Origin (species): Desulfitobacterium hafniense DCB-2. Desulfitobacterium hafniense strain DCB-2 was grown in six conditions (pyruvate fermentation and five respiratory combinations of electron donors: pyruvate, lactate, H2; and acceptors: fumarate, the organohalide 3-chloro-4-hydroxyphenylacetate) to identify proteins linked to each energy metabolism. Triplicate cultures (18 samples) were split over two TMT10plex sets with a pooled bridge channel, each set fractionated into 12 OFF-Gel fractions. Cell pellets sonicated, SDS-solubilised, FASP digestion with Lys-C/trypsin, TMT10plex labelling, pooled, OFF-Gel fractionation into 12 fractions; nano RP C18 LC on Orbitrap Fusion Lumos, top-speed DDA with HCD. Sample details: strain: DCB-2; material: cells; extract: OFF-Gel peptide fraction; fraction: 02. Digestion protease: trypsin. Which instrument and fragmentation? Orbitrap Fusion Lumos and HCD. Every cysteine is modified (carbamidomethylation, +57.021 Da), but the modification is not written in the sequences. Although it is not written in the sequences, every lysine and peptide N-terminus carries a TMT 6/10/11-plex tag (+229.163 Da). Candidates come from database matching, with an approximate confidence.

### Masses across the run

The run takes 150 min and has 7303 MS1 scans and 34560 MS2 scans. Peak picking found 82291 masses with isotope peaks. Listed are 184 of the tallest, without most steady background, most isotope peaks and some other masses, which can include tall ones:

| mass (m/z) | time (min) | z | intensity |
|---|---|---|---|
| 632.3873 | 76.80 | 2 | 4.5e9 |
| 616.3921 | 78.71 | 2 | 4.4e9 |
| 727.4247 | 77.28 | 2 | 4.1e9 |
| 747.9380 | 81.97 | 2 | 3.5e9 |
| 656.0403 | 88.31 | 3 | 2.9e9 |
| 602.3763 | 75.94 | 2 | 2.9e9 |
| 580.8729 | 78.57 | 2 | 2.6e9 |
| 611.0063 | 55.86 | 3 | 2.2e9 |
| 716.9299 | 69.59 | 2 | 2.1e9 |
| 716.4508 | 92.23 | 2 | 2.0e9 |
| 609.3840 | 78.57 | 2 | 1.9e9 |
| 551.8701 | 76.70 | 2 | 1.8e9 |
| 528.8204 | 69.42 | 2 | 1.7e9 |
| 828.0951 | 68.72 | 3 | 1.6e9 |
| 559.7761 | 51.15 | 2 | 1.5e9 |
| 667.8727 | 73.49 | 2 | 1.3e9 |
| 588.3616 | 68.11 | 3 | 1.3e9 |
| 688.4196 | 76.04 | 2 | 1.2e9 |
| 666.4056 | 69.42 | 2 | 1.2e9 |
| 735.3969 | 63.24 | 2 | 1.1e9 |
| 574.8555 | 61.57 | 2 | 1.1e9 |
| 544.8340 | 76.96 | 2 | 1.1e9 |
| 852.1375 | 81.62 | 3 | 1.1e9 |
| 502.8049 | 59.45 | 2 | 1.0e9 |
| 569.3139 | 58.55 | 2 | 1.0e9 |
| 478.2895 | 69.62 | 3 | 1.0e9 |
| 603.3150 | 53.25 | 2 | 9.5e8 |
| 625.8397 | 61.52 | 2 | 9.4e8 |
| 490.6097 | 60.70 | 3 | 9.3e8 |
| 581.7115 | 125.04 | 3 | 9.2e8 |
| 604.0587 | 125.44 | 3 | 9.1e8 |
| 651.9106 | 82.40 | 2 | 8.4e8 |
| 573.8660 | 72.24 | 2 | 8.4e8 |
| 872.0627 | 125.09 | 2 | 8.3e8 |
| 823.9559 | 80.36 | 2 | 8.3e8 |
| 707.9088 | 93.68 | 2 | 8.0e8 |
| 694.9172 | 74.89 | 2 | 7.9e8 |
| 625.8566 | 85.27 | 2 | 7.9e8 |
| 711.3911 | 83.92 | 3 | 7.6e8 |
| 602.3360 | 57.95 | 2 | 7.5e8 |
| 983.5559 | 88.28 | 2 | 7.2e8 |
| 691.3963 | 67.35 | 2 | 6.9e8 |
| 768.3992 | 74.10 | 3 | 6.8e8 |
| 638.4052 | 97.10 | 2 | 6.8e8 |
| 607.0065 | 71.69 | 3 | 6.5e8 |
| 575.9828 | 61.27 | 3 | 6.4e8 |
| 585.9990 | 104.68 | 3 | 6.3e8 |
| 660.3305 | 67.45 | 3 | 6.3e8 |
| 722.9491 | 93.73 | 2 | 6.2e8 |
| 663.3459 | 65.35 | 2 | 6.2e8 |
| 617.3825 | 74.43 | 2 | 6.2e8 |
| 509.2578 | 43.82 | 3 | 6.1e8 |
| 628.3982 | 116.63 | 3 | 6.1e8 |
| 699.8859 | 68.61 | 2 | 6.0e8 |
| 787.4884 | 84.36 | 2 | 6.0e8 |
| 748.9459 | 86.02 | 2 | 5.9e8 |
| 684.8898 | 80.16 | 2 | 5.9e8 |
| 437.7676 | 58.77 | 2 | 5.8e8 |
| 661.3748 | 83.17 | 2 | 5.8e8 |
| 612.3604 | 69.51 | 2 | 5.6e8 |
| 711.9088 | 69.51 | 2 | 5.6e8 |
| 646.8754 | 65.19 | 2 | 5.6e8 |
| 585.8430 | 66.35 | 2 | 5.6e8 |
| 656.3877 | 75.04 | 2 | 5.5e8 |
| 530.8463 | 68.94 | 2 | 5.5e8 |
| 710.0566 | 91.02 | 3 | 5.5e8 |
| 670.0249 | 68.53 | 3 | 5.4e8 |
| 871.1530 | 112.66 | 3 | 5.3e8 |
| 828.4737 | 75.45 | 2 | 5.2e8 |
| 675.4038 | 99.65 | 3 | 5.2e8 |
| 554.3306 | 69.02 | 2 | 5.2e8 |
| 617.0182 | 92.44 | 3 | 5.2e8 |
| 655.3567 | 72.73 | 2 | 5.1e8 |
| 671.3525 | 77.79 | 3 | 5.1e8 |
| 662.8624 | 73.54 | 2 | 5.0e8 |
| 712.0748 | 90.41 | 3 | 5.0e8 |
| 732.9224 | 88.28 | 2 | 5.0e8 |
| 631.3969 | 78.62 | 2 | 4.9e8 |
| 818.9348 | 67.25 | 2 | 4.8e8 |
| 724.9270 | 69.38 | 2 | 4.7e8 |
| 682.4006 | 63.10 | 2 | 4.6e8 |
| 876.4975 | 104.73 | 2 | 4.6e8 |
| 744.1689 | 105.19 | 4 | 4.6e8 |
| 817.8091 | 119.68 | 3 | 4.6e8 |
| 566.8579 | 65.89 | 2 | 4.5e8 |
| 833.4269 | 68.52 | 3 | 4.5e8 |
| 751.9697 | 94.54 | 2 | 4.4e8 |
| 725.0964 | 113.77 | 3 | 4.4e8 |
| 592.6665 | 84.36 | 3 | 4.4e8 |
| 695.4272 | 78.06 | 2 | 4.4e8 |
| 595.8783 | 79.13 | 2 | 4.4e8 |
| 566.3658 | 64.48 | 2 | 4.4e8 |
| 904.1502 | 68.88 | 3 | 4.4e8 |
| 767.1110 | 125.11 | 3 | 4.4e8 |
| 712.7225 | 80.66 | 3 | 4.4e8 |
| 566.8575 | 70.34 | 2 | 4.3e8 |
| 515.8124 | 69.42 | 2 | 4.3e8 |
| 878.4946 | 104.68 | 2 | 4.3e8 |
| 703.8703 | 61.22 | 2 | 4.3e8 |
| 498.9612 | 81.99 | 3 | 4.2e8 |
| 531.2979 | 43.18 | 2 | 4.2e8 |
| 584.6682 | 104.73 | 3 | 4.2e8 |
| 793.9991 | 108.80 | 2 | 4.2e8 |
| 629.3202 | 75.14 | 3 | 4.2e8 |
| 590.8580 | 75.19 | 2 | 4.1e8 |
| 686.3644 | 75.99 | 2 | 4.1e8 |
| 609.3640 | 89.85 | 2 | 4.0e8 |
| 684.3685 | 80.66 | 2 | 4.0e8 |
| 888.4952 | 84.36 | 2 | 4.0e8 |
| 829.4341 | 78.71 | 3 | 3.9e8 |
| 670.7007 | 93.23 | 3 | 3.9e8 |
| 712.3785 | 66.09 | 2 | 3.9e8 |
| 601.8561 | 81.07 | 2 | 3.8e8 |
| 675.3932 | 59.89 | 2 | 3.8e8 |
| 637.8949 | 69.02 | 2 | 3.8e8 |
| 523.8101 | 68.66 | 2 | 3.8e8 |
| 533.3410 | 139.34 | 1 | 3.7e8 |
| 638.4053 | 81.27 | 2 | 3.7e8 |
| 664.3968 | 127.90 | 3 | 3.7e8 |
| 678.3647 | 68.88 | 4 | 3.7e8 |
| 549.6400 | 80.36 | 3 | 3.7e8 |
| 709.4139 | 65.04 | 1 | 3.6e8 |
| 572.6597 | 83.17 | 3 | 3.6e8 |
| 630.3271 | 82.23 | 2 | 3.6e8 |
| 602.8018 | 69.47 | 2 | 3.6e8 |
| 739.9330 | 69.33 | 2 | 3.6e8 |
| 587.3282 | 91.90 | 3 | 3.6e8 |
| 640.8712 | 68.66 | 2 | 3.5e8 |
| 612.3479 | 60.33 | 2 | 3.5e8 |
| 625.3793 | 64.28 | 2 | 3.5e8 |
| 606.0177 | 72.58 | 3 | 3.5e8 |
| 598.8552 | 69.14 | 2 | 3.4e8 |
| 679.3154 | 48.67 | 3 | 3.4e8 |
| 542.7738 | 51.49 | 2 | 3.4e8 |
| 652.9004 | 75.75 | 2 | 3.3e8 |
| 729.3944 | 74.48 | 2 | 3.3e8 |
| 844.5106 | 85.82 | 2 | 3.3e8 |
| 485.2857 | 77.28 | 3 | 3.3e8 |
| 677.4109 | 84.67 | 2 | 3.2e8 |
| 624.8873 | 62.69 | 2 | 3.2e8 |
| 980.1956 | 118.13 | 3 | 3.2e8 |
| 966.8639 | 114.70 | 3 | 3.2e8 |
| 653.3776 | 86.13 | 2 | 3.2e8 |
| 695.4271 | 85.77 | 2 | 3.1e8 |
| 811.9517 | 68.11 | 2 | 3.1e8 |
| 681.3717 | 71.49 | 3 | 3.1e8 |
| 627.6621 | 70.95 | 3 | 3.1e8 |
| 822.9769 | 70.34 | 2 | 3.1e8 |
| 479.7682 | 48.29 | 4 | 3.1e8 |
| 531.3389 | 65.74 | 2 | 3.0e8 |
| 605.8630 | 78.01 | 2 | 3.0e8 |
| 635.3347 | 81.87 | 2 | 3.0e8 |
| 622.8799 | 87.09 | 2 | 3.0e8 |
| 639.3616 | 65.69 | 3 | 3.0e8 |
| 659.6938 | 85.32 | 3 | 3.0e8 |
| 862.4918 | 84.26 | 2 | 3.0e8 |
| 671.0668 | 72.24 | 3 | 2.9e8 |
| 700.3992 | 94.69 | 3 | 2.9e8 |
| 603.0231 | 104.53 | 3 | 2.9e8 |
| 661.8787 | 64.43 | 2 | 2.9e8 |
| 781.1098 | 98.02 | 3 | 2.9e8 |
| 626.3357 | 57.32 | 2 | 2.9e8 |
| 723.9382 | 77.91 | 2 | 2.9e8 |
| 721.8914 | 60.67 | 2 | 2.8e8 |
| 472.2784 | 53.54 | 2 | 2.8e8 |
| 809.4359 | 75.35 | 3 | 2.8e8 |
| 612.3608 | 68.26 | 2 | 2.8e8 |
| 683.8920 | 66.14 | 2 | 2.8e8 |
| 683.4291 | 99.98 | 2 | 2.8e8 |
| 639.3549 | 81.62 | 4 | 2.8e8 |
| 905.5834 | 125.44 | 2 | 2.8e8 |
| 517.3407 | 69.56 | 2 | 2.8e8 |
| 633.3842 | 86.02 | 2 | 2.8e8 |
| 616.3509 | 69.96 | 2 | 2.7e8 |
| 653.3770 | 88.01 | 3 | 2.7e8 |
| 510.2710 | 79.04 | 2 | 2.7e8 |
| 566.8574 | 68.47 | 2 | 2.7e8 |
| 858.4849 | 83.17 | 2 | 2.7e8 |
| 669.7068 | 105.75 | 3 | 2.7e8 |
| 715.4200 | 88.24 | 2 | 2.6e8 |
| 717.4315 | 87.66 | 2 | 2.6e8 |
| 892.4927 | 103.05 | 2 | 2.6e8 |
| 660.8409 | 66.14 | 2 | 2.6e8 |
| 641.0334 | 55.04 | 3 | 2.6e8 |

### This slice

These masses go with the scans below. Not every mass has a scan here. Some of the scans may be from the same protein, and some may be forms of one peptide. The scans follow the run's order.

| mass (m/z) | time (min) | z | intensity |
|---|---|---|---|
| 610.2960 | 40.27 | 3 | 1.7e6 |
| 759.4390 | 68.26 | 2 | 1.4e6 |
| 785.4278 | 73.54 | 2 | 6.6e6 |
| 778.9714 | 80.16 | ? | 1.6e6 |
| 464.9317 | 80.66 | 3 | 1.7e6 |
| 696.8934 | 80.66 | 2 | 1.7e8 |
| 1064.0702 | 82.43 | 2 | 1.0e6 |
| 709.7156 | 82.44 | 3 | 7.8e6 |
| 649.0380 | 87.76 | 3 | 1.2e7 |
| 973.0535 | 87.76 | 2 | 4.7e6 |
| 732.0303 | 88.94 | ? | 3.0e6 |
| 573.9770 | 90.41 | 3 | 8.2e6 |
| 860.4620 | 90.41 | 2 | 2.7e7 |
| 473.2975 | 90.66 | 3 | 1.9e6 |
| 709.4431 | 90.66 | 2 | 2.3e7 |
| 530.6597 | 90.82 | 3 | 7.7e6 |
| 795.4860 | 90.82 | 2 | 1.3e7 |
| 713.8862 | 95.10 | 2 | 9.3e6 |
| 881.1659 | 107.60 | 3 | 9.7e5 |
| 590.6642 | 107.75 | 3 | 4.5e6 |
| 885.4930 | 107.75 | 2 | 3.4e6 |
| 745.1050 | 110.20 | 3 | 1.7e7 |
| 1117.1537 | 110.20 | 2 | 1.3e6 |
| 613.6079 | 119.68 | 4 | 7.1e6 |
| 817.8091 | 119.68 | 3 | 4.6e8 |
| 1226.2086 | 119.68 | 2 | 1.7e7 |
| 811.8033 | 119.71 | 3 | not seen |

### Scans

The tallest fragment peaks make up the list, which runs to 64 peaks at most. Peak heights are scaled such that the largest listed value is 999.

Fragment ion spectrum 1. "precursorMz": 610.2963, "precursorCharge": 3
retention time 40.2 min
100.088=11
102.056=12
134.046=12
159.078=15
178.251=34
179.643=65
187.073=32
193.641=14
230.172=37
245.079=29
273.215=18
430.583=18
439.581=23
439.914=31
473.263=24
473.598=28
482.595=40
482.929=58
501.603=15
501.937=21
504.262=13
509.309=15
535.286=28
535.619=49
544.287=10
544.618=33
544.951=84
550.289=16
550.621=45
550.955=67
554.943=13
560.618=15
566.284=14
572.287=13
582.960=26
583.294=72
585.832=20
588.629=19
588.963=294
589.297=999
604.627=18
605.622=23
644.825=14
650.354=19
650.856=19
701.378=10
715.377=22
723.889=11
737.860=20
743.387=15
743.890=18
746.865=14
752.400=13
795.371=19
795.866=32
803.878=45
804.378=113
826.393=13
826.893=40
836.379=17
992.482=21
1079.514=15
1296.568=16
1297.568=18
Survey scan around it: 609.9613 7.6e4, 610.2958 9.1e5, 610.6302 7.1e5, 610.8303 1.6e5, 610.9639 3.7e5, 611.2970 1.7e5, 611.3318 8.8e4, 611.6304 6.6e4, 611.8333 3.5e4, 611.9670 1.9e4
What it could be:
  RM(ox)GCSGKEEGED: 65%
  another sequence or form: 35%
From: UPF0251 protein Dhaf_1981 (Dhaf_1981, B8FRA6) (or a close relative), if the peptide is right
Marked peaks:
imm E	102.056
y1	134.046
b1²⁺	193.641
cleaved tag	230.172
y2-H2O	245.079
parent-CH4SO³⁺	588.963
y7	992.482
y8	1079.514
y10	1296.568
y10 M+1	1297.568

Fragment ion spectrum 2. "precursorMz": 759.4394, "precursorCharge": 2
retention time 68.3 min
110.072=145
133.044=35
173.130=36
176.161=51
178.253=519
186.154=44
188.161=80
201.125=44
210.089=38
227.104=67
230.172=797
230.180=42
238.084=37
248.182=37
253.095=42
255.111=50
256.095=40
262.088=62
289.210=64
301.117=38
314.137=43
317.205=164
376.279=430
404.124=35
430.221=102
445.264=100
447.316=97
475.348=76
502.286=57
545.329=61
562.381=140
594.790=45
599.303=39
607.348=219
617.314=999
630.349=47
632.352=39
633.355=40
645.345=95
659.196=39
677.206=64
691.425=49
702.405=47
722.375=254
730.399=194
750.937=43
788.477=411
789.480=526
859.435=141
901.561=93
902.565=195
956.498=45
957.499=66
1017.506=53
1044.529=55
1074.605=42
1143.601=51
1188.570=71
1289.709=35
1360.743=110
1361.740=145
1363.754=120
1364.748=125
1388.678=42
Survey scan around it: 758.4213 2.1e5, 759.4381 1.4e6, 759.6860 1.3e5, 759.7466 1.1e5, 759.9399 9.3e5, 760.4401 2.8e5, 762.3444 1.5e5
What it could be:
  SQGDIPESVK: 99%
From: Arsenite-activated ATPase ArsA (Dhaf_1189, B8G132)
Marked peaks:
cleaved tag	230.172
a1	289.210
int(QGD)	301.117
int(PES)	314.137
b1	317.205
y1	376.279
b2	445.264
y2	475.348
b3	502.286
y3	562.381
b4-H2O	599.303
b4	617.314
y4	691.425
a5	702.405
b5	730.399
y5	788.477
y6	901.561
b7	956.498

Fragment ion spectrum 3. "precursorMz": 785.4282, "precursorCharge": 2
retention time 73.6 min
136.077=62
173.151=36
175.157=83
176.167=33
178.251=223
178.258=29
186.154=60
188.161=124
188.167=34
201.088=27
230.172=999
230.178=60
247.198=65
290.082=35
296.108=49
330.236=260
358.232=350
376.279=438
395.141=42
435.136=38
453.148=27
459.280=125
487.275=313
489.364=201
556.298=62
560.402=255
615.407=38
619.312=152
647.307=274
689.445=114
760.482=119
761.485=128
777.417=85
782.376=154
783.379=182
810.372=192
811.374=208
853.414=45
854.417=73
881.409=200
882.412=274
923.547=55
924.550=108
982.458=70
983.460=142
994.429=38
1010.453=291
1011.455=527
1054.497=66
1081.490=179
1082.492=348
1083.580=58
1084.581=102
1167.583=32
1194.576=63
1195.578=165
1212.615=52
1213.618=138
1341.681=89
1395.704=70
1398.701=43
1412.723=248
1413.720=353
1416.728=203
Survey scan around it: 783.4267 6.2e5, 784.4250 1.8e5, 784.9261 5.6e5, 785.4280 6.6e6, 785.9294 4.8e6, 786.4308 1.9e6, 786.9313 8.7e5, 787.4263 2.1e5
What it could be:
  QECYAEALK: 99%
From: Glycosyl transferase family 2 (Dhaf_4188, B8FTV3)
Marked peaks:
imm Y	136.077
int(AE)	201.088
cleaved tag	230.172
int(EC)	290.082
a1	330.236
b1	358.232
y1	376.279
int(CYA)	395.141
int(ECY-H2O)	435.136
int(ECY)	453.148
a2	459.280
b2	487.275
y2	489.364
y3	560.402
a3	619.312
b3	647.307
y4	689.445
y5	760.482
a4	782.376
b4	810.372
a5	853.414
b5	881.409
y6	923.547
a6	982.458
b6	1010.453
b7	1081.490
y7	1083.580
b8	1194.576
y8	1212.615

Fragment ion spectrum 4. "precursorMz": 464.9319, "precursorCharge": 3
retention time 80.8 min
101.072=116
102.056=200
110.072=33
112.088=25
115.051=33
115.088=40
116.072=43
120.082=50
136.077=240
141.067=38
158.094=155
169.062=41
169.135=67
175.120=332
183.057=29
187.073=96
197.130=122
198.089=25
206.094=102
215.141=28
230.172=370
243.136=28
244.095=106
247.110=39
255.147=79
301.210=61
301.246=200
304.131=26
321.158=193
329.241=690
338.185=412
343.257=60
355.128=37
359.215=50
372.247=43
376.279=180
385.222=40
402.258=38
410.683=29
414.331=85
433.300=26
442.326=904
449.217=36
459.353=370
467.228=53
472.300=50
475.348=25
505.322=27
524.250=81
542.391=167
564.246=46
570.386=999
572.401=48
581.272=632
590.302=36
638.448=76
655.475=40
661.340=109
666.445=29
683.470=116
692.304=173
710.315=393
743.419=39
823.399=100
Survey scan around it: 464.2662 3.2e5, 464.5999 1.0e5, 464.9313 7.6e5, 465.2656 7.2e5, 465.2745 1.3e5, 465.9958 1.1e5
What it could be:
  VLQIEGGEYR: 99%
From: UPF0251 protein Dhaf_1981 (Dhaf_1981, B8FRA6) (or a close relative)
Marked peaks:
imm Q	101.072
imm E	102.056
imm R-NH3	112.088
int(GG)	115.051
imm Y	136.077
y1-NH3	158.094
int(EG-H2O)	169.062
y1	175.120
int(EG)	187.073
int(IE-CO)	215.141
cleaved tag	230.172
int(IE)	243.136
int(EGG)	244.095
a1	301.246
y2-NH3	321.158
b1	329.241
y2	338.185
a2	414.331
b2	442.326
y3-H2O	449.217
y3	467.228
y4	524.250
a3	542.391
y5-NH3	564.246
b3	570.386
y5	581.272
a4	655.475
b4-NH3	666.445
b4	683.470
y6-H2O	692.304
y6	710.315
y7	823.399

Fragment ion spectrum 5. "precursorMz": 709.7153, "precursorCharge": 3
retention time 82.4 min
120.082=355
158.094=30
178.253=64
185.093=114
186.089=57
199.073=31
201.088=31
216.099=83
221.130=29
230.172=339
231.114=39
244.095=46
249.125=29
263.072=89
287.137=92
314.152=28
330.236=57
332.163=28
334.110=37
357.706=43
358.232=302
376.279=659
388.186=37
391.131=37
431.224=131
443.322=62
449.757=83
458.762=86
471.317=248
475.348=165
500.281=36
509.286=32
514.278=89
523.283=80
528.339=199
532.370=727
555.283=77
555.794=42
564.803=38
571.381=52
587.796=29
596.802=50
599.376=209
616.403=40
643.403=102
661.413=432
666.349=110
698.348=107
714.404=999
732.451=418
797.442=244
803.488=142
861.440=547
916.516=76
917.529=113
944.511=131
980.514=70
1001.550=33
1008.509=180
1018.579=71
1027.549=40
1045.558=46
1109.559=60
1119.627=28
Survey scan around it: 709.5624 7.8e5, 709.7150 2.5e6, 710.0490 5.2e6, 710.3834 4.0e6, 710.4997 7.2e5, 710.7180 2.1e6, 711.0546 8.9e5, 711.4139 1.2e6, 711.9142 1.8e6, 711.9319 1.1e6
What it could be:
  QIGADM(ox)FTTNAAEGVK: 99%
From: Cobalamin B12-binding domain protein (Dhaf_3886, B8FSB4)
Marked peaks:
imm F	120.082
int(NA-CO)	158.094
int(NA)	186.089
int(AE)	201.088
int(TN)	216.099
int(FT-CO)	221.130
cleaved tag	230.172
int(FT-H2O)	231.114
int(GAD)	244.095
int(FT)	249.125
int(DM(ox))	263.072
int(TNA)	287.137
a1	330.236
int(ADM(ox))	334.110
b1	358.232
y1	376.279
int(TTNA)	388.186
int(GADM(ox))	391.131
a2	443.322
b2	471.317
y2	475.348
b3	528.339
y3	532.370
a4	571.381
b4	599.376
y4-H2O	643.403
y4	661.413
b5	714.404
y5	732.451
b6-CH4SO	797.442
y6	803.488
b6	861.440
y7	917.529
b7-CH4SO	944.511
a7	980.514
y8-NH3	1001.550
b7	1008.509
y8	1018.579
b8-CH4SO	1045.558
b8	1109.559
y9	1119.627

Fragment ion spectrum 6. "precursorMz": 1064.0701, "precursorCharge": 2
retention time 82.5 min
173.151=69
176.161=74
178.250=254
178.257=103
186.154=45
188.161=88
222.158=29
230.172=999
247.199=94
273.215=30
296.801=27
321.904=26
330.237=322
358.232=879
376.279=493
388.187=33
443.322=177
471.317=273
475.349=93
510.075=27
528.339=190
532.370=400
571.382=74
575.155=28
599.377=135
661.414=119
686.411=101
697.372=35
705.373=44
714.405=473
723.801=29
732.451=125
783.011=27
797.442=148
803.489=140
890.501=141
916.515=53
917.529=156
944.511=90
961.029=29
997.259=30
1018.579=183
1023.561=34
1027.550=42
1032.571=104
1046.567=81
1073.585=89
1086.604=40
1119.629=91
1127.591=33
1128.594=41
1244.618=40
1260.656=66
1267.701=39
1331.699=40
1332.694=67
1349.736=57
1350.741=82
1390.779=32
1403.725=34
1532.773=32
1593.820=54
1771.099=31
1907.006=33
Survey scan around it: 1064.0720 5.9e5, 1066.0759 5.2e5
The same neutral mass as scan 5, in a different charge state and at about the same time. Shared peaks include that scan's y2, y3, y4, y5, y6, y7, y8 and y9.
What it could be:
  QIGADM(ox)FTTNAAEGVK: 99%
From: Cobalamin B12-binding domain protein (Dhaf_3886, B8FSB4)
Marked peaks:
cleaved tag	230.172
a1	330.237
b1	358.232
y1	376.279
int(TTNA)	388.187
a2	443.322
b2	471.317
y2	475.349
b3	528.339
y3	532.370
a4	571.382
b4	599.377
y4	661.414
a5	686.411
b5-NH3	697.372
b5	714.405
y5	732.451
b6-CH4SO	797.442
y6	803.489
y7	917.529
b7-CH4SO	944.511
y8	1018.579
y9	1119.629
b10-CH4SO	1260.656
b11-CH4SO	1331.699
y11-CH4SO	1349.736
y11-CH4SO M+1	1350.741

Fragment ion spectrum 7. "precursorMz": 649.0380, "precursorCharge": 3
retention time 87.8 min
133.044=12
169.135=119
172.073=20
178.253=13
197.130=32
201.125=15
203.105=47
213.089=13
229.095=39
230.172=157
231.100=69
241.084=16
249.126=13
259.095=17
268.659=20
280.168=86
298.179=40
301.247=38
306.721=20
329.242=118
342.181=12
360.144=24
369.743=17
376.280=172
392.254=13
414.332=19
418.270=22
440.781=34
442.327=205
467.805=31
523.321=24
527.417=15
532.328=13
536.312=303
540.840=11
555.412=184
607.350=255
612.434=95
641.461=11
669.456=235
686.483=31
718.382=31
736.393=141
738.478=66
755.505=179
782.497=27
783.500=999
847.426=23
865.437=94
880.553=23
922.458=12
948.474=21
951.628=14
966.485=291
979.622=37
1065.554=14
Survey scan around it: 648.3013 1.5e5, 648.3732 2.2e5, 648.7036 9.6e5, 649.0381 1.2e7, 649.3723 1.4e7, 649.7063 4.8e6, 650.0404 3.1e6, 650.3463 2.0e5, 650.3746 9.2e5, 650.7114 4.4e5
What it could be:
  VIIGGNPVTEEACK: 99%
From: Cobalamin B12-binding domain protein (Dhaf_3886, B8FSB4)
Marked peaks:
imm C(cam)	133.044
int(PV-CO)	169.135
int(GN)	172.073
int(PV)	197.130
int(VT)	201.125
int(TE-CO)	203.105
int(TE-H2O)	213.089
int(GGN)	229.095
cleaved tag	230.172
int(TE)	231.100
int(EE-H2O)	241.084
int(EE)	259.095
y2²⁺	268.659
int(PVT-H2O)	280.168
int(PVT)	298.179
a1	301.247
b1	329.242
int(IGGN)	342.181
int(TEE)	360.144
y1	376.280
a2	414.332
b2	442.327
a3	527.417
y2	536.312
b3	555.412
y3	607.350
b4	612.434
a5	641.461
b5	669.456
y4-H2O	718.382
y4	736.393
a6	755.505
b6	783.500
y5-H2O	847.426
y5	865.437
b7	880.553
y6-H2O	948.474
a8	951.628
y6	966.485
b8	979.622
y7	1065.554

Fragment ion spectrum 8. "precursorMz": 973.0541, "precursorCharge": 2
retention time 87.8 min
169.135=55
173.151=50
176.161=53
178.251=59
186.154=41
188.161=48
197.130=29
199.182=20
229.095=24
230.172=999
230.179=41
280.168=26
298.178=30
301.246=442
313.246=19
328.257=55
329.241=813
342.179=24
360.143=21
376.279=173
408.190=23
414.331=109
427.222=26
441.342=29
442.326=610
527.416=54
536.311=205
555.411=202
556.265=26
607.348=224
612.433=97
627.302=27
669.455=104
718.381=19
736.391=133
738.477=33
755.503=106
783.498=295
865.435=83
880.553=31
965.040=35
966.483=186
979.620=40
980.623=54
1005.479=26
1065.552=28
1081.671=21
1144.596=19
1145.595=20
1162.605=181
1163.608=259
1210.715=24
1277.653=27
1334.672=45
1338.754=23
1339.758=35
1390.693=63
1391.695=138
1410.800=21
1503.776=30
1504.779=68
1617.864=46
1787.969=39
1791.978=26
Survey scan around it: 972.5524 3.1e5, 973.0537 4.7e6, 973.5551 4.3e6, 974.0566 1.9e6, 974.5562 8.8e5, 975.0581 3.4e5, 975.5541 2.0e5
The same neutral mass as scan 7, in a different charge state and at about the same time. The peaks in common include that scan's b8, y1, y2, y3, y4, y5, y6 and y7.
What it could be:
  VIIGGNPVTEEACK: 99%
From: Cobalamin B12-binding domain protein (Dhaf_3886, B8FSB4)
Marked peaks:
int(PV-CO)	169.135
int(PV)	197.130
int(GGN)	229.095
cleaved tag	230.172
int(PVT-H2O)	280.168
int(PVT)	298.178
a1	301.246
b1	329.241
int(IGGN)	342.179
int(TEE)	360.143
y1	376.279
a2	414.331
int(PVTE)	427.222
b2	442.326
a3	527.416
y2	536.311
b3	555.411
int(PVTEE)	556.265
y3	607.348
b4	612.433
int(PVTEEA)	627.302
b5	669.455
y4-H2O	718.381
y4	736.391
a6	755.503
b6	783.498
y5	865.435
b7	880.553
y6	966.483
b8	979.620
y7	1065.552
y8-H2O	1144.596
y8-H2O M+1	1145.595
y8	1162.605
y8 M+1	1163.608
b11	1338.754
b11 M+1	1339.758
y11	1390.693
y12	1503.776

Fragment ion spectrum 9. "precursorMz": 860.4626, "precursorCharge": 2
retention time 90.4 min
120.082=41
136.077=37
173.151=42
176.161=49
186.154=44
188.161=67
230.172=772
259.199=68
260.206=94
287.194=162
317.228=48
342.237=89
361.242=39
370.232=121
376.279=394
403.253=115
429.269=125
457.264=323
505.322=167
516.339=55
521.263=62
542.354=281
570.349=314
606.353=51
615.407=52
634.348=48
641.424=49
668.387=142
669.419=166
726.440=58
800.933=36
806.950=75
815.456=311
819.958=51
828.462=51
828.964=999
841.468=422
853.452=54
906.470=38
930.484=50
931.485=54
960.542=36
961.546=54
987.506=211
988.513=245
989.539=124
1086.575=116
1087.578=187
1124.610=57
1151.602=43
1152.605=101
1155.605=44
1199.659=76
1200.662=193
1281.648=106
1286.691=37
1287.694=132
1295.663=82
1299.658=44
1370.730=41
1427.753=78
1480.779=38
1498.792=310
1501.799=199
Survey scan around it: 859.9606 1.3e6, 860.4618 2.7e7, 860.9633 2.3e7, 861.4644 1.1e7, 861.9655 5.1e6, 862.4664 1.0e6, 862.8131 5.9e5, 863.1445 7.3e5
What it could be:
  GM(ox)SIVGDFYEK: 99%
From: Cobalamin B12-binding domain protein (Dhaf_3886, B8FSB4)
Marked peaks:
imm F	120.082
imm Y	136.077
cleaved tag	230.172
a1	259.199
b1	287.194
b2-CH4SO	370.232
y1	376.279
b3-CH4SO	457.264
y2	505.322
b3	521.263
b4-CH4SO	570.349
a4	606.353
b4	634.348
y3	668.387
b5-CH4SO	669.419
b6-CH4SO	726.440
y4	815.456
parent-CH4SO²⁺	828.462
b7-CH4SO	841.468
y5	930.484
y5 M+1	931.485
y6	987.506
y6 M+1	988.513
y7	1086.575
b9-CH4SO	1151.602
y8	1199.659
y9	1286.691

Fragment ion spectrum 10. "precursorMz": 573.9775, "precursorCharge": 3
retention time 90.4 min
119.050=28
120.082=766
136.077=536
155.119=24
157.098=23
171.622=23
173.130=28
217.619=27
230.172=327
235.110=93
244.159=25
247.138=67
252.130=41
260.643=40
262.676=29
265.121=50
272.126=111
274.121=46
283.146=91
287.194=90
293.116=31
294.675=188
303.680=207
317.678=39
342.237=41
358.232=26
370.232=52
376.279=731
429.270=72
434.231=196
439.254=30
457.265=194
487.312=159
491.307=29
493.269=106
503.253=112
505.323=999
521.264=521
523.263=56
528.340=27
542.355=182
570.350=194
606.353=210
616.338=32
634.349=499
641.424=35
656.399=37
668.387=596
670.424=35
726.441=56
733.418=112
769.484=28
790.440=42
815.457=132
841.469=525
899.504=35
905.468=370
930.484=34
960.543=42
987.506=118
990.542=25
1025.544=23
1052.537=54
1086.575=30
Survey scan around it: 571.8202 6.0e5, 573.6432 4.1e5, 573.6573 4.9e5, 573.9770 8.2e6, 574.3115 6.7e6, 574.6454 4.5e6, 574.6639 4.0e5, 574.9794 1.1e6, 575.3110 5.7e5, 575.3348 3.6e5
The same neutral mass as scan 9, at another charge and at about the same time. Recurring here: that scan's b4, y1, y2, y3, y4, y5, y6 and y7.
What it could be:
  GM(ox)SIVGDFYEK: 99%
From: Cobalamin B12-binding domain protein (Dhaf_3886, B8FSB4)
Marked peaks:
imm F	120.082
imm Y	136.077
int(VG)	157.098
cleaved tag	230.172
y2-H2O²⁺	244.159
int(YE-CO)	265.121
int(VGD)	272.126
b1	287.194
int(YE)	293.116
b2-CH4SO	370.232
y1	376.279
b2	434.231
b3-CH4SO	457.265
y2-H2O	487.312
a3	493.269
b3-H2O	503.253
y2	505.323
b3	521.264
b4-CH4SO	570.350
a4	606.353
b4-H2O	616.338
b4	634.349
y3	668.387
b6-CH4SO	726.441
b5	733.418
b6	790.440
y4	815.457
b7-CH4SO	841.469
b7	905.468
y5	930.484
y6	987.506
b8	1052.537
y7	1086.575

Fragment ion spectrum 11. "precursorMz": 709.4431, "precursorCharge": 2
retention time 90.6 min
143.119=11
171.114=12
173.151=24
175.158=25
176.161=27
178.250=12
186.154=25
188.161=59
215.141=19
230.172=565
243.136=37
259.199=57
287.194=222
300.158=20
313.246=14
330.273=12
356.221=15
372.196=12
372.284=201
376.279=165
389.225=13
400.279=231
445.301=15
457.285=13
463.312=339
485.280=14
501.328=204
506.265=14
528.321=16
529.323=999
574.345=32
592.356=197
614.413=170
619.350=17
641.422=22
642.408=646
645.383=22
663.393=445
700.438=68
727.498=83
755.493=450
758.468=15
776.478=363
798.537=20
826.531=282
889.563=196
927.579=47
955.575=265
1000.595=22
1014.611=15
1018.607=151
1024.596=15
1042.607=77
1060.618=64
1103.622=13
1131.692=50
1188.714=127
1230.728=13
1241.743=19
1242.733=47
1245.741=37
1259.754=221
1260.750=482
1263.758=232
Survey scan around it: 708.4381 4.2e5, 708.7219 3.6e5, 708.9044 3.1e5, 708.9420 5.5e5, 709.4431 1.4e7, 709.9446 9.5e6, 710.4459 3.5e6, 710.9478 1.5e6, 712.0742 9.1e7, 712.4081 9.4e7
What it could be:
  GLEIIAESK: 99%
From: Glycosyl transferase family 2 (Dhaf_4188, B8FTV3)
Marked peaks:
int(LE-CO)	215.141
cleaved tag	230.172
int(LE)	243.136
a1	259.199
b1	287.194
int(LEI)	356.221
a2	372.284
y1	376.279
b2	400.279
y2-H2O	445.301
y2	463.312
a3	501.328
b3	529.323
y3-H2O	574.345
y3	592.356
a4	614.413
b4	642.408
y4-H2O	645.383
y4	663.393
parent-H2O²⁺	700.438
a5	727.498
b5	755.493
y5-H2O	758.468
y5	776.478
a6	798.537
b6	826.531
y6	889.563
a7	927.579
b7	955.575
y7-H2O	1000.595
a8	1014.611
y7	1018.607
b8-H2O	1024.596
b8	1042.607
y8	1131.692

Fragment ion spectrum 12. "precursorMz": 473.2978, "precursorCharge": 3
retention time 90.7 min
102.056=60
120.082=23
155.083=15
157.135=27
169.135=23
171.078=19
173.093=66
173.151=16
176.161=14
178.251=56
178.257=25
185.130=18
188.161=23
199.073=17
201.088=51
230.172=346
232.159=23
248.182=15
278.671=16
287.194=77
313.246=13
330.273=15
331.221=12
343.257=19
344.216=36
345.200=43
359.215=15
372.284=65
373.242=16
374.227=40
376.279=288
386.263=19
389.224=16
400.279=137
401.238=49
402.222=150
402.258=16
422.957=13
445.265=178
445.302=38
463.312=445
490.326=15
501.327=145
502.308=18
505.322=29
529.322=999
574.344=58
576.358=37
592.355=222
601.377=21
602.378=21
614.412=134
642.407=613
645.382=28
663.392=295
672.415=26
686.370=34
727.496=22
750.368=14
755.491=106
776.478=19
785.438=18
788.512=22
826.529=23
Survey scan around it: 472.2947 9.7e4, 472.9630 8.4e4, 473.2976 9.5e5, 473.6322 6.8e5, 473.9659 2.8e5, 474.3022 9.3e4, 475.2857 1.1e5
The same neutral mass as scan 11, in a different charge state and at about the same time. The peaks in common include that scan's b4, b5, b6, y1, y2, y3, y4 and y5.
What it could be:
  GLEIIAESK: 99%
From: Glycosyl transferase family 2 (Dhaf_4188, B8FTV3)
Marked peaks:
imm E	102.056
int(IA-CO)	157.135
int(AE-CO)	173.093
int(IA)	185.130
int(AE)	201.088
cleaved tag	230.172
y2²⁺	232.159
b1	287.194
a2	372.284
y1	376.279
b2	400.279
y2-H2O	445.302
y2	463.312
a3	501.327
b3	529.322
y3-H2O	574.344
y3	592.355
a4	614.412
b4	642.407
y4-H2O	645.382
y4	663.392
a5	727.496
b5	755.491
y5	776.478
b6	826.529

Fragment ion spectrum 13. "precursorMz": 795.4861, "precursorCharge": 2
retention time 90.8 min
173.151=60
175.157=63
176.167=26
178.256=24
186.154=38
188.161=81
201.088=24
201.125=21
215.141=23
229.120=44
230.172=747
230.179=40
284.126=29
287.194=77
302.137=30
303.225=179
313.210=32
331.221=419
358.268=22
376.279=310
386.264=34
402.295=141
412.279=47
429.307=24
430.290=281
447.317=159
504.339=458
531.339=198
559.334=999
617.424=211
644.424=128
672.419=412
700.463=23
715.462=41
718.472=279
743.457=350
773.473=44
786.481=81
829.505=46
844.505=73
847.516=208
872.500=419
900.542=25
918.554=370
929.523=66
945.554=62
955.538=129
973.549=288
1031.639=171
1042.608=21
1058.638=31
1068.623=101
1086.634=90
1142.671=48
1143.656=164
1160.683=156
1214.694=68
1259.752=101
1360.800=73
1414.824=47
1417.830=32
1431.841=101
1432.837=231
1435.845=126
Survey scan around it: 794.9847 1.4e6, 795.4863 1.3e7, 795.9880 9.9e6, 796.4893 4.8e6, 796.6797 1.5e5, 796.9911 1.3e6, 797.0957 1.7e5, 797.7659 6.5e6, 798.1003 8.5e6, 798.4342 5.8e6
What it could be:
  TVEIAETLGAK: 99%
From: Glycosyl transferase family 2 (Dhaf_4188, B8FTV3)
Marked peaks:
int(AE)	201.088
int(VE-CO)	201.125
int(TL)	215.141
int(VE)	229.120
cleaved tag	230.172
int(AET-H2O)	284.126
int(AET)	302.137
a1	303.225
b1	331.221
y1-H2O	358.268
y1	376.279
a2	402.295
b2-H2O	412.279
y2-H2O	429.307
b2	430.290
y2	447.317
y3	504.339
a3	531.339
b3	559.334
y4	617.424
a4	644.424
b4	672.419
y5-H2O	700.463
a5	715.462
y5	718.472
b5	743.457
parent-H2O²⁺	786.481
y6-H2O	829.505
a6	844.505
y6	847.516
b6	872.500
y7-H2O	900.542
y7	918.554
a7	945.554
b7-H2O	955.538
b7	973.549
y8	1031.639
a8	1058.638
b8-H2O	1068.623
b8	1086.634
y9-H2O	1142.671
b9	1143.656
y9	1160.683
b10	1214.694
y10	1259.752

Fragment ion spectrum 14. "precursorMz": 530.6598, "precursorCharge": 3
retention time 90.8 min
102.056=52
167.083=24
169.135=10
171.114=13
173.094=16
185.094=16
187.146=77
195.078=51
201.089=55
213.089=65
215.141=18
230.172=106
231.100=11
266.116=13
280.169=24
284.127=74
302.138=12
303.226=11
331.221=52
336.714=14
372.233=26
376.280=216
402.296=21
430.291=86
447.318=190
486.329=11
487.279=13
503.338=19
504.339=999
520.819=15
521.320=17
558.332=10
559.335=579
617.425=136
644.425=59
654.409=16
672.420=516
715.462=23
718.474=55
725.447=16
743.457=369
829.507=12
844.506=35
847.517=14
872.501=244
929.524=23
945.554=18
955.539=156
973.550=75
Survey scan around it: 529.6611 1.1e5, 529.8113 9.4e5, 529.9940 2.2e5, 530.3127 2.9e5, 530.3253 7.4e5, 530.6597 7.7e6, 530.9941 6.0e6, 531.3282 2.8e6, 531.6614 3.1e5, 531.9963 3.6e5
Same neutral mass as scan 13, at another charge and at about the same time. Recurring here: that scan's b6, b7, y1, y2, y3, y4, y5 and y6.
What it could be:
  TVEIAETLGAK: 99%
From: Glycosyl transferase family 2 (Dhaf_4188, B8FTV3)
Marked peaks:
imm E	102.056
int(LG)	171.114
int(AE-CO)	173.094
int(TL-CO)	187.146
int(AE)	201.089
int(ET-H2O)	213.089
int(TL)	215.141
cleaved tag	230.172
int(ET)	231.100
int(AET-H2O)	284.127
int(AET)	302.138
a1	303.226
b1	331.221
y1	376.280
a2	402.296
b2	430.291
y2	447.318
y3-H2O	486.329
y3	504.339
b3	559.335
y4	617.425
a4	644.425
b4-H2O	654.409
b4	672.420
a5	715.462
y5	718.474
b5-H2O	725.447
b5	743.457
y6-H2O	829.507
a6	844.506
y6	847.517
b6	872.501
a7	945.554
b7-H2O	955.539
b7	973.550

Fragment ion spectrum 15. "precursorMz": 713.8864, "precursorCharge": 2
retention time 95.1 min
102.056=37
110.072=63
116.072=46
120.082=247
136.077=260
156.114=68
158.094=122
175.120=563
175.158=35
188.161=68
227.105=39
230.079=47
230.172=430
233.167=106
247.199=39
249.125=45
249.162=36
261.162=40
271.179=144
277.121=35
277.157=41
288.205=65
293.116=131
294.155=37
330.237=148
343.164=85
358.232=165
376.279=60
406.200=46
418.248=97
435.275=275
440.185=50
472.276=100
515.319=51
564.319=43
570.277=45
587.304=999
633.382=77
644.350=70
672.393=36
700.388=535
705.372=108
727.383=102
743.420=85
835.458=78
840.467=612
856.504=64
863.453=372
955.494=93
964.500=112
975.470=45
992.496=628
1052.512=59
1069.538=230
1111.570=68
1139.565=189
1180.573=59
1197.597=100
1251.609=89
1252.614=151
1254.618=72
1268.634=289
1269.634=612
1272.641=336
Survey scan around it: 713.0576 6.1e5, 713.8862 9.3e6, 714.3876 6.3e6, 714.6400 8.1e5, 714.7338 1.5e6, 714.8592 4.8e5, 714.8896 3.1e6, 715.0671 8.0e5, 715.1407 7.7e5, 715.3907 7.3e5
What it could be:
  QNDIYEFLR: 99%
From: Glycosyl transferase family 2 (Dhaf_4188, B8FTV3)
Marked peaks:
imm E	102.056
imm F	120.082
imm Y	136.077
y1-NH3	158.094
y1	175.120
int(ND)	230.079
cleaved tag	230.172
int(FL-CO)	233.167
int(EF-CO)	249.125
int(IY-CO)	249.162
int(FL)	261.162
y2-NH3	271.179
int(EF)	277.121
int(IY)	277.157
y2	288.205
int(YE)	293.116
a1	330.237
int(NDI)	343.164
b1	358.232
int(IYE)	406.200
y3-NH3	418.248
y3	435.275
int(YEF)	440.185
b2	472.276
y4	564.319
b3-NH3	570.277
b3	587.304
a4	672.393
b4	700.388
parent-NH3²⁺	705.372
y5	727.383
a5	835.458
y6	840.467
b5	863.453
y7	955.494
a6	964.500
b6-NH3	975.470
b6	992.496
y8-NH3	1052.512
y8	1069.538
a7	1111.570
b7	1139.565

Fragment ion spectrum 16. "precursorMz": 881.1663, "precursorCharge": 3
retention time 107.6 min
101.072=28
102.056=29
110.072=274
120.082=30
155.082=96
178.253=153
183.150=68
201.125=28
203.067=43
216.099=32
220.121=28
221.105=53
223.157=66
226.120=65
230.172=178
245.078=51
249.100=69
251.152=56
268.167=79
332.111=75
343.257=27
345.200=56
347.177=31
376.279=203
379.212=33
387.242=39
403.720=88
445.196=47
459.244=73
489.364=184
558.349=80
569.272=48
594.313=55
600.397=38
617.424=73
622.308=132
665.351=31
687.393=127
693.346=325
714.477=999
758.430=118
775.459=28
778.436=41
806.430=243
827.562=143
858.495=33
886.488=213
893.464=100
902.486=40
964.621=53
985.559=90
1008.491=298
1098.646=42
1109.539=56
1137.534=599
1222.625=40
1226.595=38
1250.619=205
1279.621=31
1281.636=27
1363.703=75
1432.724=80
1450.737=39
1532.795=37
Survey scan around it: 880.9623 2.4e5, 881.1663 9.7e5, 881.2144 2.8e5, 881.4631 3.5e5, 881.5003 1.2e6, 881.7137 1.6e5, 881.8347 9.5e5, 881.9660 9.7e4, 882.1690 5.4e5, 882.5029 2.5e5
What it could be:
  DNYALSDEILSVQHLPQLK: 99%
From: Arsenite-activated ATPase ArsA (Dhaf_1189, B8G132)
Marked peaks:
imm Q	101.072
imm E	102.056
imm H	110.072
int(LS)	201.125
int(SD)	203.067
int(HL-CO)	223.157
int(PQ)	226.120
cleaved tag	230.172
int(DE)	245.078
int(HL)	251.152
int(SDE)	332.111
b1	345.200
y1	376.279
int(QHL)	379.212
int(LSDE)	445.196
b2	459.244
y2	489.364
a3	594.313
y3-NH3	600.397
y3	617.424
b3	622.308
a4	665.351
b4	693.346
y4	714.477
a5	778.436
b5	806.430
y5	827.562
b6	893.464
y6	964.621
b7	1008.491
a8	1109.539
b8	1137.534
a9	1222.625
b9	1250.619
b10	1363.703
b11-H2O	1432.724
b11	1450.737

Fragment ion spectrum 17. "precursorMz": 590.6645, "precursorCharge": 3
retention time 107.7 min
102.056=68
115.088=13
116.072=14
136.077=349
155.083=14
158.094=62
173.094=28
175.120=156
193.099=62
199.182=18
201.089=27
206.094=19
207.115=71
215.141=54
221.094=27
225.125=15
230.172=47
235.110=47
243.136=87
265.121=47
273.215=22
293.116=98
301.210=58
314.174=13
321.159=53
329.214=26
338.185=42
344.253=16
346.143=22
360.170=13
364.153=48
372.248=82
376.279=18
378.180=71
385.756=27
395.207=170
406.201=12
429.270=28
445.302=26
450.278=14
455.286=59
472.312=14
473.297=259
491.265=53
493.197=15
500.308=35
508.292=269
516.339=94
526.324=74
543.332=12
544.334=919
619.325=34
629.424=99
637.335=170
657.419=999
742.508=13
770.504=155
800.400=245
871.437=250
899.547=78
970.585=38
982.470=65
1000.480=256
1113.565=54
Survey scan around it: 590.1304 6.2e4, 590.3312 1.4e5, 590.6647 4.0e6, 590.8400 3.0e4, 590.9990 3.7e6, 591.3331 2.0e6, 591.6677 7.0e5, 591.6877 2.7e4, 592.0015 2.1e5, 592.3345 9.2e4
What it could be:
  AATALIEAYELGYR: 99%
From: Glycosyl transferase family 2 (Dhaf_4188, B8FTV3)
Marked peaks:
imm E	102.056
imm Y	136.077
int(AT-H2O)	155.083
y1-NH3	158.094
int(AT)	173.094
y1	175.120
int(GY-CO)	193.099
int(EA)	201.089
int(AY-CO)	207.115
int(IE-CO)	215.141
int(GY)	221.094
int(IE-H2O)	225.125
cleaved tag	230.172
int(AY)	235.110
int(IE)	243.136
int(YE-CO)	265.121
a1	273.215
int(YE)	293.116
b1	301.210
int(IEA)	314.174
y2-NH3	321.159
y2	338.185
a2	344.253
int(EAY-H2O)	346.143
int(EAY)	364.153
b2	372.248
y3-NH3	378.180
y3	395.207
int(YEL)	406.201
a3	445.302
b3-H2O	455.286
b3	473.297
y4-NH3	491.265
int(EAYE)	493.197
y4	508.292
a4	516.339
b4-H2O	526.324
b4	544.334
y5-H2O	619.325
a5	629.424
y5	637.335
b5	657.419
a6	742.508
b6	770.504
y6	800.400
y7	871.437
b7	899.547
b8	970.585
y8-H2O	982.470
y8	1000.480
y9	1113.565

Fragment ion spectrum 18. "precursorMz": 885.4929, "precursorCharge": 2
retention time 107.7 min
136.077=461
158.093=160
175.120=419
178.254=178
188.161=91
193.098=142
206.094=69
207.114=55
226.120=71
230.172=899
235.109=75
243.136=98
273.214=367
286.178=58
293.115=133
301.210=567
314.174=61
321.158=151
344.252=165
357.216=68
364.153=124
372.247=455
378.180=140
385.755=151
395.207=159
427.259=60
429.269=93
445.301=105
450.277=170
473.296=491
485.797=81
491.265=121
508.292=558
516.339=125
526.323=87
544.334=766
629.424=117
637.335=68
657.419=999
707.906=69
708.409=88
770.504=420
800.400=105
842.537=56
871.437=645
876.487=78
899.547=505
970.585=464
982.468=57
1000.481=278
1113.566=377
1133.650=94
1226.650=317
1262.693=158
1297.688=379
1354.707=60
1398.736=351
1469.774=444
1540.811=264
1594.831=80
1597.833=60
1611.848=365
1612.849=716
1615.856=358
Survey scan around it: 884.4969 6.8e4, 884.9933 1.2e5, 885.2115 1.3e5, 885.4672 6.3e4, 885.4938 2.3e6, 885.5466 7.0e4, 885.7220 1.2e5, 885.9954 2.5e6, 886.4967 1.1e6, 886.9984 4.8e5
Same neutral mass as scan 17, at another charge and at about the same time. The peaks in common include that scan's y1, y3, y4, y5, y6, y7, y8 and y9.
What it could be:
  AATALIEAYELGYR: 99%
From: Glycosyl transferase family 2 (Dhaf_4188, B8FTV3)
Marked peaks:
imm Y	136.077
y1-NH3	158.093
y1	175.120
int(AY-CO)	207.114
cleaved tag	230.172
int(AY)	235.109
int(IE)	243.136
a1	273.214
int(TAL)	286.178
int(YE)	293.115
b1	301.210
int(IEA)	314.174
y2-NH3	321.158
a2	344.252
int(ATAL)	357.216
int(EAY)	364.153
b2	372.247
y3-NH3	378.180
y3	395.207
int(ALIE)	427.259
a3	445.301
b3	473.296
y4-NH3	491.265
y4	508.292
a4	516.339
b4-H2O	526.323
b4	544.334
a5	629.424
y5	637.335
b5	657.419
b6	770.504
y6	800.400
y7	871.437
parent-H2O²⁺	876.487
b7	899.547
b8	970.585
y8-H2O	982.468
y8	1000.481
y9	1113.566
b9	1133.650
y10	1226.650
b10	1262.693
y11	1297.688
y12	1398.736
y13	1469.774

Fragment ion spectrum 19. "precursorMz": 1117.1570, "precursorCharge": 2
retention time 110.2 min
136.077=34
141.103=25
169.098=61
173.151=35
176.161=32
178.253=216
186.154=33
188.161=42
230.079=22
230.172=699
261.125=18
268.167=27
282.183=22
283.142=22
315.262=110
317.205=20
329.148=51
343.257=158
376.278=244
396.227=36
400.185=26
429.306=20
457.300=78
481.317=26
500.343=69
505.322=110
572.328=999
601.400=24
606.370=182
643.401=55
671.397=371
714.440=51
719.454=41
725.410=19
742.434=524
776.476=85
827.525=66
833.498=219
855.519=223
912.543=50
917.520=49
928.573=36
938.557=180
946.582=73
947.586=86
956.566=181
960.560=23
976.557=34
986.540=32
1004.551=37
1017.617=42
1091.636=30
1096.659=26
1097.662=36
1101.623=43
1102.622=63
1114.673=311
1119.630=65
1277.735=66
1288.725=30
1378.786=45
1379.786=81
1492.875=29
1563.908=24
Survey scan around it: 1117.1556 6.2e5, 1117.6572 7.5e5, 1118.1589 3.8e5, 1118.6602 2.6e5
What it could be:
  LNDVAITYPAIGGLTEK: 99%
From: L-lactate permease (Dhaf_3391, B8G2Q9)
Marked peaks:
imm Y	136.077
int(PA-CO)	141.103
int(PA)	169.098
int(ND)	230.079
cleaved tag	230.172
int(YP)	261.125
int(PAI)	282.183
a1	315.262
int(NDV)	329.148
b1	343.257
y1	376.278
int(PAIGG)	396.227
int(NDVA)	400.185
a2	429.306
b2	457.300
y2	505.322
b3	572.328
y3	606.370
a4	643.401
b4	671.397
a5	714.440
y4	719.454
b5-NH3	725.410
b5	742.434
y5	776.476
a6	827.525
y6	833.498
b6	855.519
y7-H2O	928.573
b7-H2O	938.557
y7	946.582
y7 M+1	947.586
b7	956.566
y8	1017.617
a8	1091.636
y9-H2O	1096.659
b8-H2O	1101.623
y9	1114.673
b8	1119.630
y10	1277.735
y11	1378.786

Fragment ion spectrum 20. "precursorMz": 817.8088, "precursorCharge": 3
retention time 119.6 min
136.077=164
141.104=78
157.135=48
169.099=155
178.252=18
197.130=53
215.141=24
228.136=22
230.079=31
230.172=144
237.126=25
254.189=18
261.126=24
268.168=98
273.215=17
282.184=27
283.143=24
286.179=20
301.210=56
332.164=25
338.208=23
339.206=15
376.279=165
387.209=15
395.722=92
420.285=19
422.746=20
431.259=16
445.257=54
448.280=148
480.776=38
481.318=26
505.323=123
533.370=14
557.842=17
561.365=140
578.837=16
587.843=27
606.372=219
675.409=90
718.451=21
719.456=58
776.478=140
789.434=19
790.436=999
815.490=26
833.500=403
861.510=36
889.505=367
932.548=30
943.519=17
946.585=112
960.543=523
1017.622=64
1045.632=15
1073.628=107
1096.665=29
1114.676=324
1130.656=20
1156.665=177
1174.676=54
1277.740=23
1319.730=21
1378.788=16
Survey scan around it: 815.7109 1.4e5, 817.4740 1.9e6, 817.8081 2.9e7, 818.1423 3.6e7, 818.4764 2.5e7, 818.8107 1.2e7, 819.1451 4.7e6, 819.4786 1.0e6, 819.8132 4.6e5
Against scan 19, this peptide measures about 218.11 Da heavier. Shared peaks include that scan's y4, y5, y6, y7, y8, y9, y10 and y11. Moved by the same mass: scan 19's b1 to 561.365 (b3 here), b2 to 675.409 (b4 here), b3 to 790.436 (b5 here), b4 to 889.505 (b6 here), b5 to 960.543 (b7 here).
What it could be:
  AFLNDVAITYPAIGGLTEK: 99%
From: L-lactate permease (Dhaf_3391, B8G2Q9)
Marked peaks:
imm Y	136.077
int(PA-CO)	141.104
int(PA)	169.099
int(IT-H2O)	197.130
int(IT)	215.141
int(LN)	228.136
int(ND)	230.079
cleaved tag	230.172
int(YP)	261.126
int(AIT-H2O)	268.168
a1	273.215
int(PAI)	282.184
int(AIT)	286.179
b1	301.210
int(YPA)	332.164
int(PAIG)	339.206
y1	376.279
a2	420.285
b2	448.280
y2	505.323
a3	533.370
y9²⁺	557.842
b3	561.365
y3	606.372
b4	675.409
y4	719.456
y5	776.478
b5	790.436
y6-H2O	815.490
y6	833.500
a6	861.510
b6	889.505
a7	932.548
b7-NH3	943.519
y7	946.585
b7	960.543
y8	1017.622
a8	1045.632
b8	1073.628
y9-H2O	1096.665
y9	1114.676
b9-H2O	1156.665
b9	1174.676
y10	1277.740
b10-H2O	1319.730
y11	1378.788

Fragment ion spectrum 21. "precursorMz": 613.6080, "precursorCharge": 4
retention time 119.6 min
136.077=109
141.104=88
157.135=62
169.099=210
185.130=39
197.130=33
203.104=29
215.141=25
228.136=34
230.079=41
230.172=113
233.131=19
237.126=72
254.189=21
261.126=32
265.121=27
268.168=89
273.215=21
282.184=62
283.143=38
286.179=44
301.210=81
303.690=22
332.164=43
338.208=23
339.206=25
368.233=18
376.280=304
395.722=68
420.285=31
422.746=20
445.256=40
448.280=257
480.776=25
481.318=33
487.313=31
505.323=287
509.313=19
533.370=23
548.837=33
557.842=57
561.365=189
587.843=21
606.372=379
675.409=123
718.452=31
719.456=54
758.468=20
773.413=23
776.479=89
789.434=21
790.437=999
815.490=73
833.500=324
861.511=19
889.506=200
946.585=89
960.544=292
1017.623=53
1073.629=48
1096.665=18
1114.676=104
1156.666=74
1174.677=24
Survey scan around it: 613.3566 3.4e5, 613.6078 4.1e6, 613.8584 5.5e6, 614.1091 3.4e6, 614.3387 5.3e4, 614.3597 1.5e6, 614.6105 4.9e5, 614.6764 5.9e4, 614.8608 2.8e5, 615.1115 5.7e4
Same neutral mass as scan 20, at another charge and at about the same time. Recurring here: scan 20's y3, y4, y5, y6, y7, y8, y9 and y9²⁺.
What it could be:
  AFLNDVAITYPAIGGLTEK: 99%
From: L-lactate permease (Dhaf_3391, B8G2Q9)
Marked peaks:
imm Y	136.077
int(PA-CO)	141.104
int(AI-CO)	157.135
int(PA)	169.099
int(AI)	185.130
int(IT-H2O)	197.130
int(IT)	215.141
int(LN)	228.136
int(ND)	230.079
cleaved tag	230.172
int(YP-CO)	233.131
int(TY-CO)	237.126
int(YP)	261.126
int(TY)	265.121
int(AIT-H2O)	268.168
a1	273.215
int(PAI)	282.184
int(AIT)	286.179
b1	301.210
y3²⁺	303.690
int(YPA)	332.164
int(PAIG)	339.206
y1	376.280
a2	420.285
b2	448.280
y2-H2O	487.313
y2	505.323
y8²⁺	509.313
a3	533.370
y9-H2O²⁺	548.837
y9²⁺	557.842
b3	561.365
y3	606.372
b4	675.409
y4	719.456
y5-H2O	758.468
b5-NH3	773.413
y5	776.479
b5	790.437
y6-H2O	815.490
y6	833.500
a6	861.511
b6	889.506
y7	946.585
b7	960.544
y8	1017.623
b8	1073.629
y9-H2O	1096.665
y9	1114.676
b9-H2O	1156.666
b9	1174.677

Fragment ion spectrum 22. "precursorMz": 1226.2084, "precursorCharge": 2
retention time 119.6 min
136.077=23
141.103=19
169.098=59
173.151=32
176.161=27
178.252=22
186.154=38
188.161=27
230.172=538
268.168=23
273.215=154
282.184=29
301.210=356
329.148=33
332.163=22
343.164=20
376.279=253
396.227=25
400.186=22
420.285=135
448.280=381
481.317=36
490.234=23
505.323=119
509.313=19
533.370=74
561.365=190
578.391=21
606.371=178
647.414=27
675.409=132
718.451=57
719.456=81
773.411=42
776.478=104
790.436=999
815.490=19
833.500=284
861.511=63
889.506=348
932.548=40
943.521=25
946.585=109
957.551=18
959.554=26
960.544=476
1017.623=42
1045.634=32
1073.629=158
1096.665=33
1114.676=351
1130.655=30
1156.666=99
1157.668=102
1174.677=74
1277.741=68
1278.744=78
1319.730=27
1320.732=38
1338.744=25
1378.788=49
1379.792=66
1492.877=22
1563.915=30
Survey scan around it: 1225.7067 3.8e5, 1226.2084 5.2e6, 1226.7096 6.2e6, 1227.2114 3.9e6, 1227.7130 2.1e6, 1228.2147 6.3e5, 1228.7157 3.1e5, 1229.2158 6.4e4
Same neutral mass as scan 21, at another charge and at about the same time. Shared peaks include scan 21's y2, y3, y4, y5, y6, y7, y8 and y9.
What it could be:
  AFLNDVAITYPAIGGLTEK: 99%
From: L-lactate permease (Dhaf_3391, B8G2Q9)
Marked peaks:
imm Y	136.077
int(PA-CO)	141.103
int(PA)	169.098
cleaved tag	230.172
a1	273.215
int(PAI)	282.184
b1	301.210
int(NDV)	329.148
int(YPA)	332.163
int(LND)	343.164
y1	376.279
int(PAIGG)	396.227
int(NDVA)	400.186
a2	420.285
b2	448.280
int(FLND)	490.234
y2	505.323
int(PAIGGL)	509.313
a3	533.370
b3	561.365
y3	606.371
a4	647.414
b4	675.409
y4	719.456
b5-NH3	773.411
y5	776.478
b5	790.436
y6-H2O	815.490
y6	833.500
a6	861.511
b6	889.506
a7	932.548
b7-NH3	943.521
y7	946.585
b7	960.544
y8	1017.623
a8	1045.634
b8	1073.629
y9-H2O	1096.665
y9	1114.676
b9-H2O	1156.666
b9-H2O M+1	1157.668
b9	1174.677
y10	1277.741
y10 M+1	1278.744
b10-H2O	1319.730
b10-H2O M+1	1320.732
y11	1378.788
y11 M+1	1379.792

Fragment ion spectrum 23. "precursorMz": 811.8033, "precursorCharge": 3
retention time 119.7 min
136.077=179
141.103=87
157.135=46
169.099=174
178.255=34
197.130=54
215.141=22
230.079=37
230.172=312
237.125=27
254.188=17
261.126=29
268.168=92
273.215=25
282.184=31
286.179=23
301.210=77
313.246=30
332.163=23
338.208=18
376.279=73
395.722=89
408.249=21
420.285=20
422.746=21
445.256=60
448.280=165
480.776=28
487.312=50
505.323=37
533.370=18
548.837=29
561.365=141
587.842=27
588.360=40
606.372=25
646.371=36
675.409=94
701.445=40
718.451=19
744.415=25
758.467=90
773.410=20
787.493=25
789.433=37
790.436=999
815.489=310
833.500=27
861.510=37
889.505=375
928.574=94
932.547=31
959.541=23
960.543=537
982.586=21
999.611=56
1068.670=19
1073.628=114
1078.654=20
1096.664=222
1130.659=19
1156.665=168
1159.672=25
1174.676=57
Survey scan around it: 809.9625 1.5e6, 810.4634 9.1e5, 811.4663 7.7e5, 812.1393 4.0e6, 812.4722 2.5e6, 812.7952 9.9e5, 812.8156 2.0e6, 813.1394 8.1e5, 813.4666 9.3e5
What it could be: not identified

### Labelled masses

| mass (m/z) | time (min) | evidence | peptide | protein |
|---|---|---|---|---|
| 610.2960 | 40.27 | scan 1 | RM(ox)GCSGKEEGED (uncertain) | Dhaf_1981 (or a close relative), if the peptide is right |
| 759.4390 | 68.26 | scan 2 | SQGDIPESVK | Arsenite-activated ATPase ArsA (B8G132) |
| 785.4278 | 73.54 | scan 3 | QECYAEALK | Glycosyl transferase family 2 (B8FTV3) |
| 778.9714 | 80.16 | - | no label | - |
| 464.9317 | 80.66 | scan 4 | VLQIEGGEYR | Dhaf_1981 (or a close relative) |
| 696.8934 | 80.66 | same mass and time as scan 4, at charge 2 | VLQIEGGEYR | Dhaf_1981 (or a close relative) |
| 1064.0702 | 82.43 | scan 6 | QIGADM(ox)FTTNAAEGVK | Cobalamin B12-binding domain protein (B8FSB4) |
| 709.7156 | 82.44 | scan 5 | QIGADM(ox)FTTNAAEGVK | Cobalamin B12-binding domain protein (B8FSB4) |
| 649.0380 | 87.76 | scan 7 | VIIGGNPVTEEACK | Cobalamin B12-binding domain protein (B8FSB4) |
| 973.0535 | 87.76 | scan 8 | VIIGGNPVTEEACK | Cobalamin B12-binding domain protein (B8FSB4) |
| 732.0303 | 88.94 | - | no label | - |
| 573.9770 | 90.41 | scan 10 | GM(ox)SIVGDFYEK | Cobalamin B12-binding domain protein (B8FSB4) |
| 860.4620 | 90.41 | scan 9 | GM(ox)SIVGDFYEK | Cobalamin B12-binding domain protein (B8FSB4) |
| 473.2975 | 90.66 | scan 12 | GLEIIAESK | Glycosyl transferase family 2 (B8FTV3) |
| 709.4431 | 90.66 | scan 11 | GLEIIAESK | Glycosyl transferase family 2 (B8FTV3) |
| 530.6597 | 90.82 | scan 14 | TVEIAETLGAK | Glycosyl transferase family 2 (B8FTV3) |
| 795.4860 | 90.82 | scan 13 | TVEIAETLGAK | Glycosyl transferase family 2 (B8FTV3) |
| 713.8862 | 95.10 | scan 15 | QNDIYEFLR | Glycosyl transferase family 2 (B8FTV3) |
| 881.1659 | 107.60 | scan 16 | DNYALSDEILSVQHLPQLK | Arsenite-activated ATPase ArsA (B8G132) |
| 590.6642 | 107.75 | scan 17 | AATALIEAYELGYR | Glycosyl transferase family 2 (B8FTV3) |
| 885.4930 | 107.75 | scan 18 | AATALIEAYELGYR | Glycosyl transferase family 2 (B8FTV3) |
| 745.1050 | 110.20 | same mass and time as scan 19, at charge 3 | LNDVAITYPAIGGLTEK | L-lactate permease (B8G2Q9) |
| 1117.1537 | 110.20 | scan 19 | LNDVAITYPAIGGLTEK | L-lactate permease (B8G2Q9) |
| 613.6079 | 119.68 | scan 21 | AFLNDVAITYPAIGGLTEK | L-lactate permease (B8G2Q9) |
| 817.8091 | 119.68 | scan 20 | AFLNDVAITYPAIGGLTEK | L-lactate permease (B8G2Q9) |
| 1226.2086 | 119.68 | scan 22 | AFLNDVAITYPAIGGLTEK | L-lactate permease (B8G2Q9) |
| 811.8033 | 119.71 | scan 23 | no label | - |

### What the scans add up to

- Scans 2 and 16: 2 peptides of Arsenite-activated ATPase ArsA (Dhaf_1189, B8G132). These scans cover residues 296-314 and 468-477 of its 578 residues.
- Scans 3, 11, 12, 13, 14, 15, 17 and 18: 5 peptides of Glycosyl transferase family 2 (Dhaf_4188, B8FTV3). These scans cover residues 41-51, 545-553, 589-611 and 627-635 of its 644 residues.
- Scans 5, 6, 7, 8, 9 and 10: 3 peptides of Cobalamin B12-binding domain protein (Dhaf_3886, B8FSB4). These scans cover residues 46-56 and 176-205 of its 215 residues.
- Scans 19, 20, 21 and 22: 2 peptides of L-lactate permease (Dhaf_3391, B8G2Q9). These scans cover residues 361-379 of its 623 residues.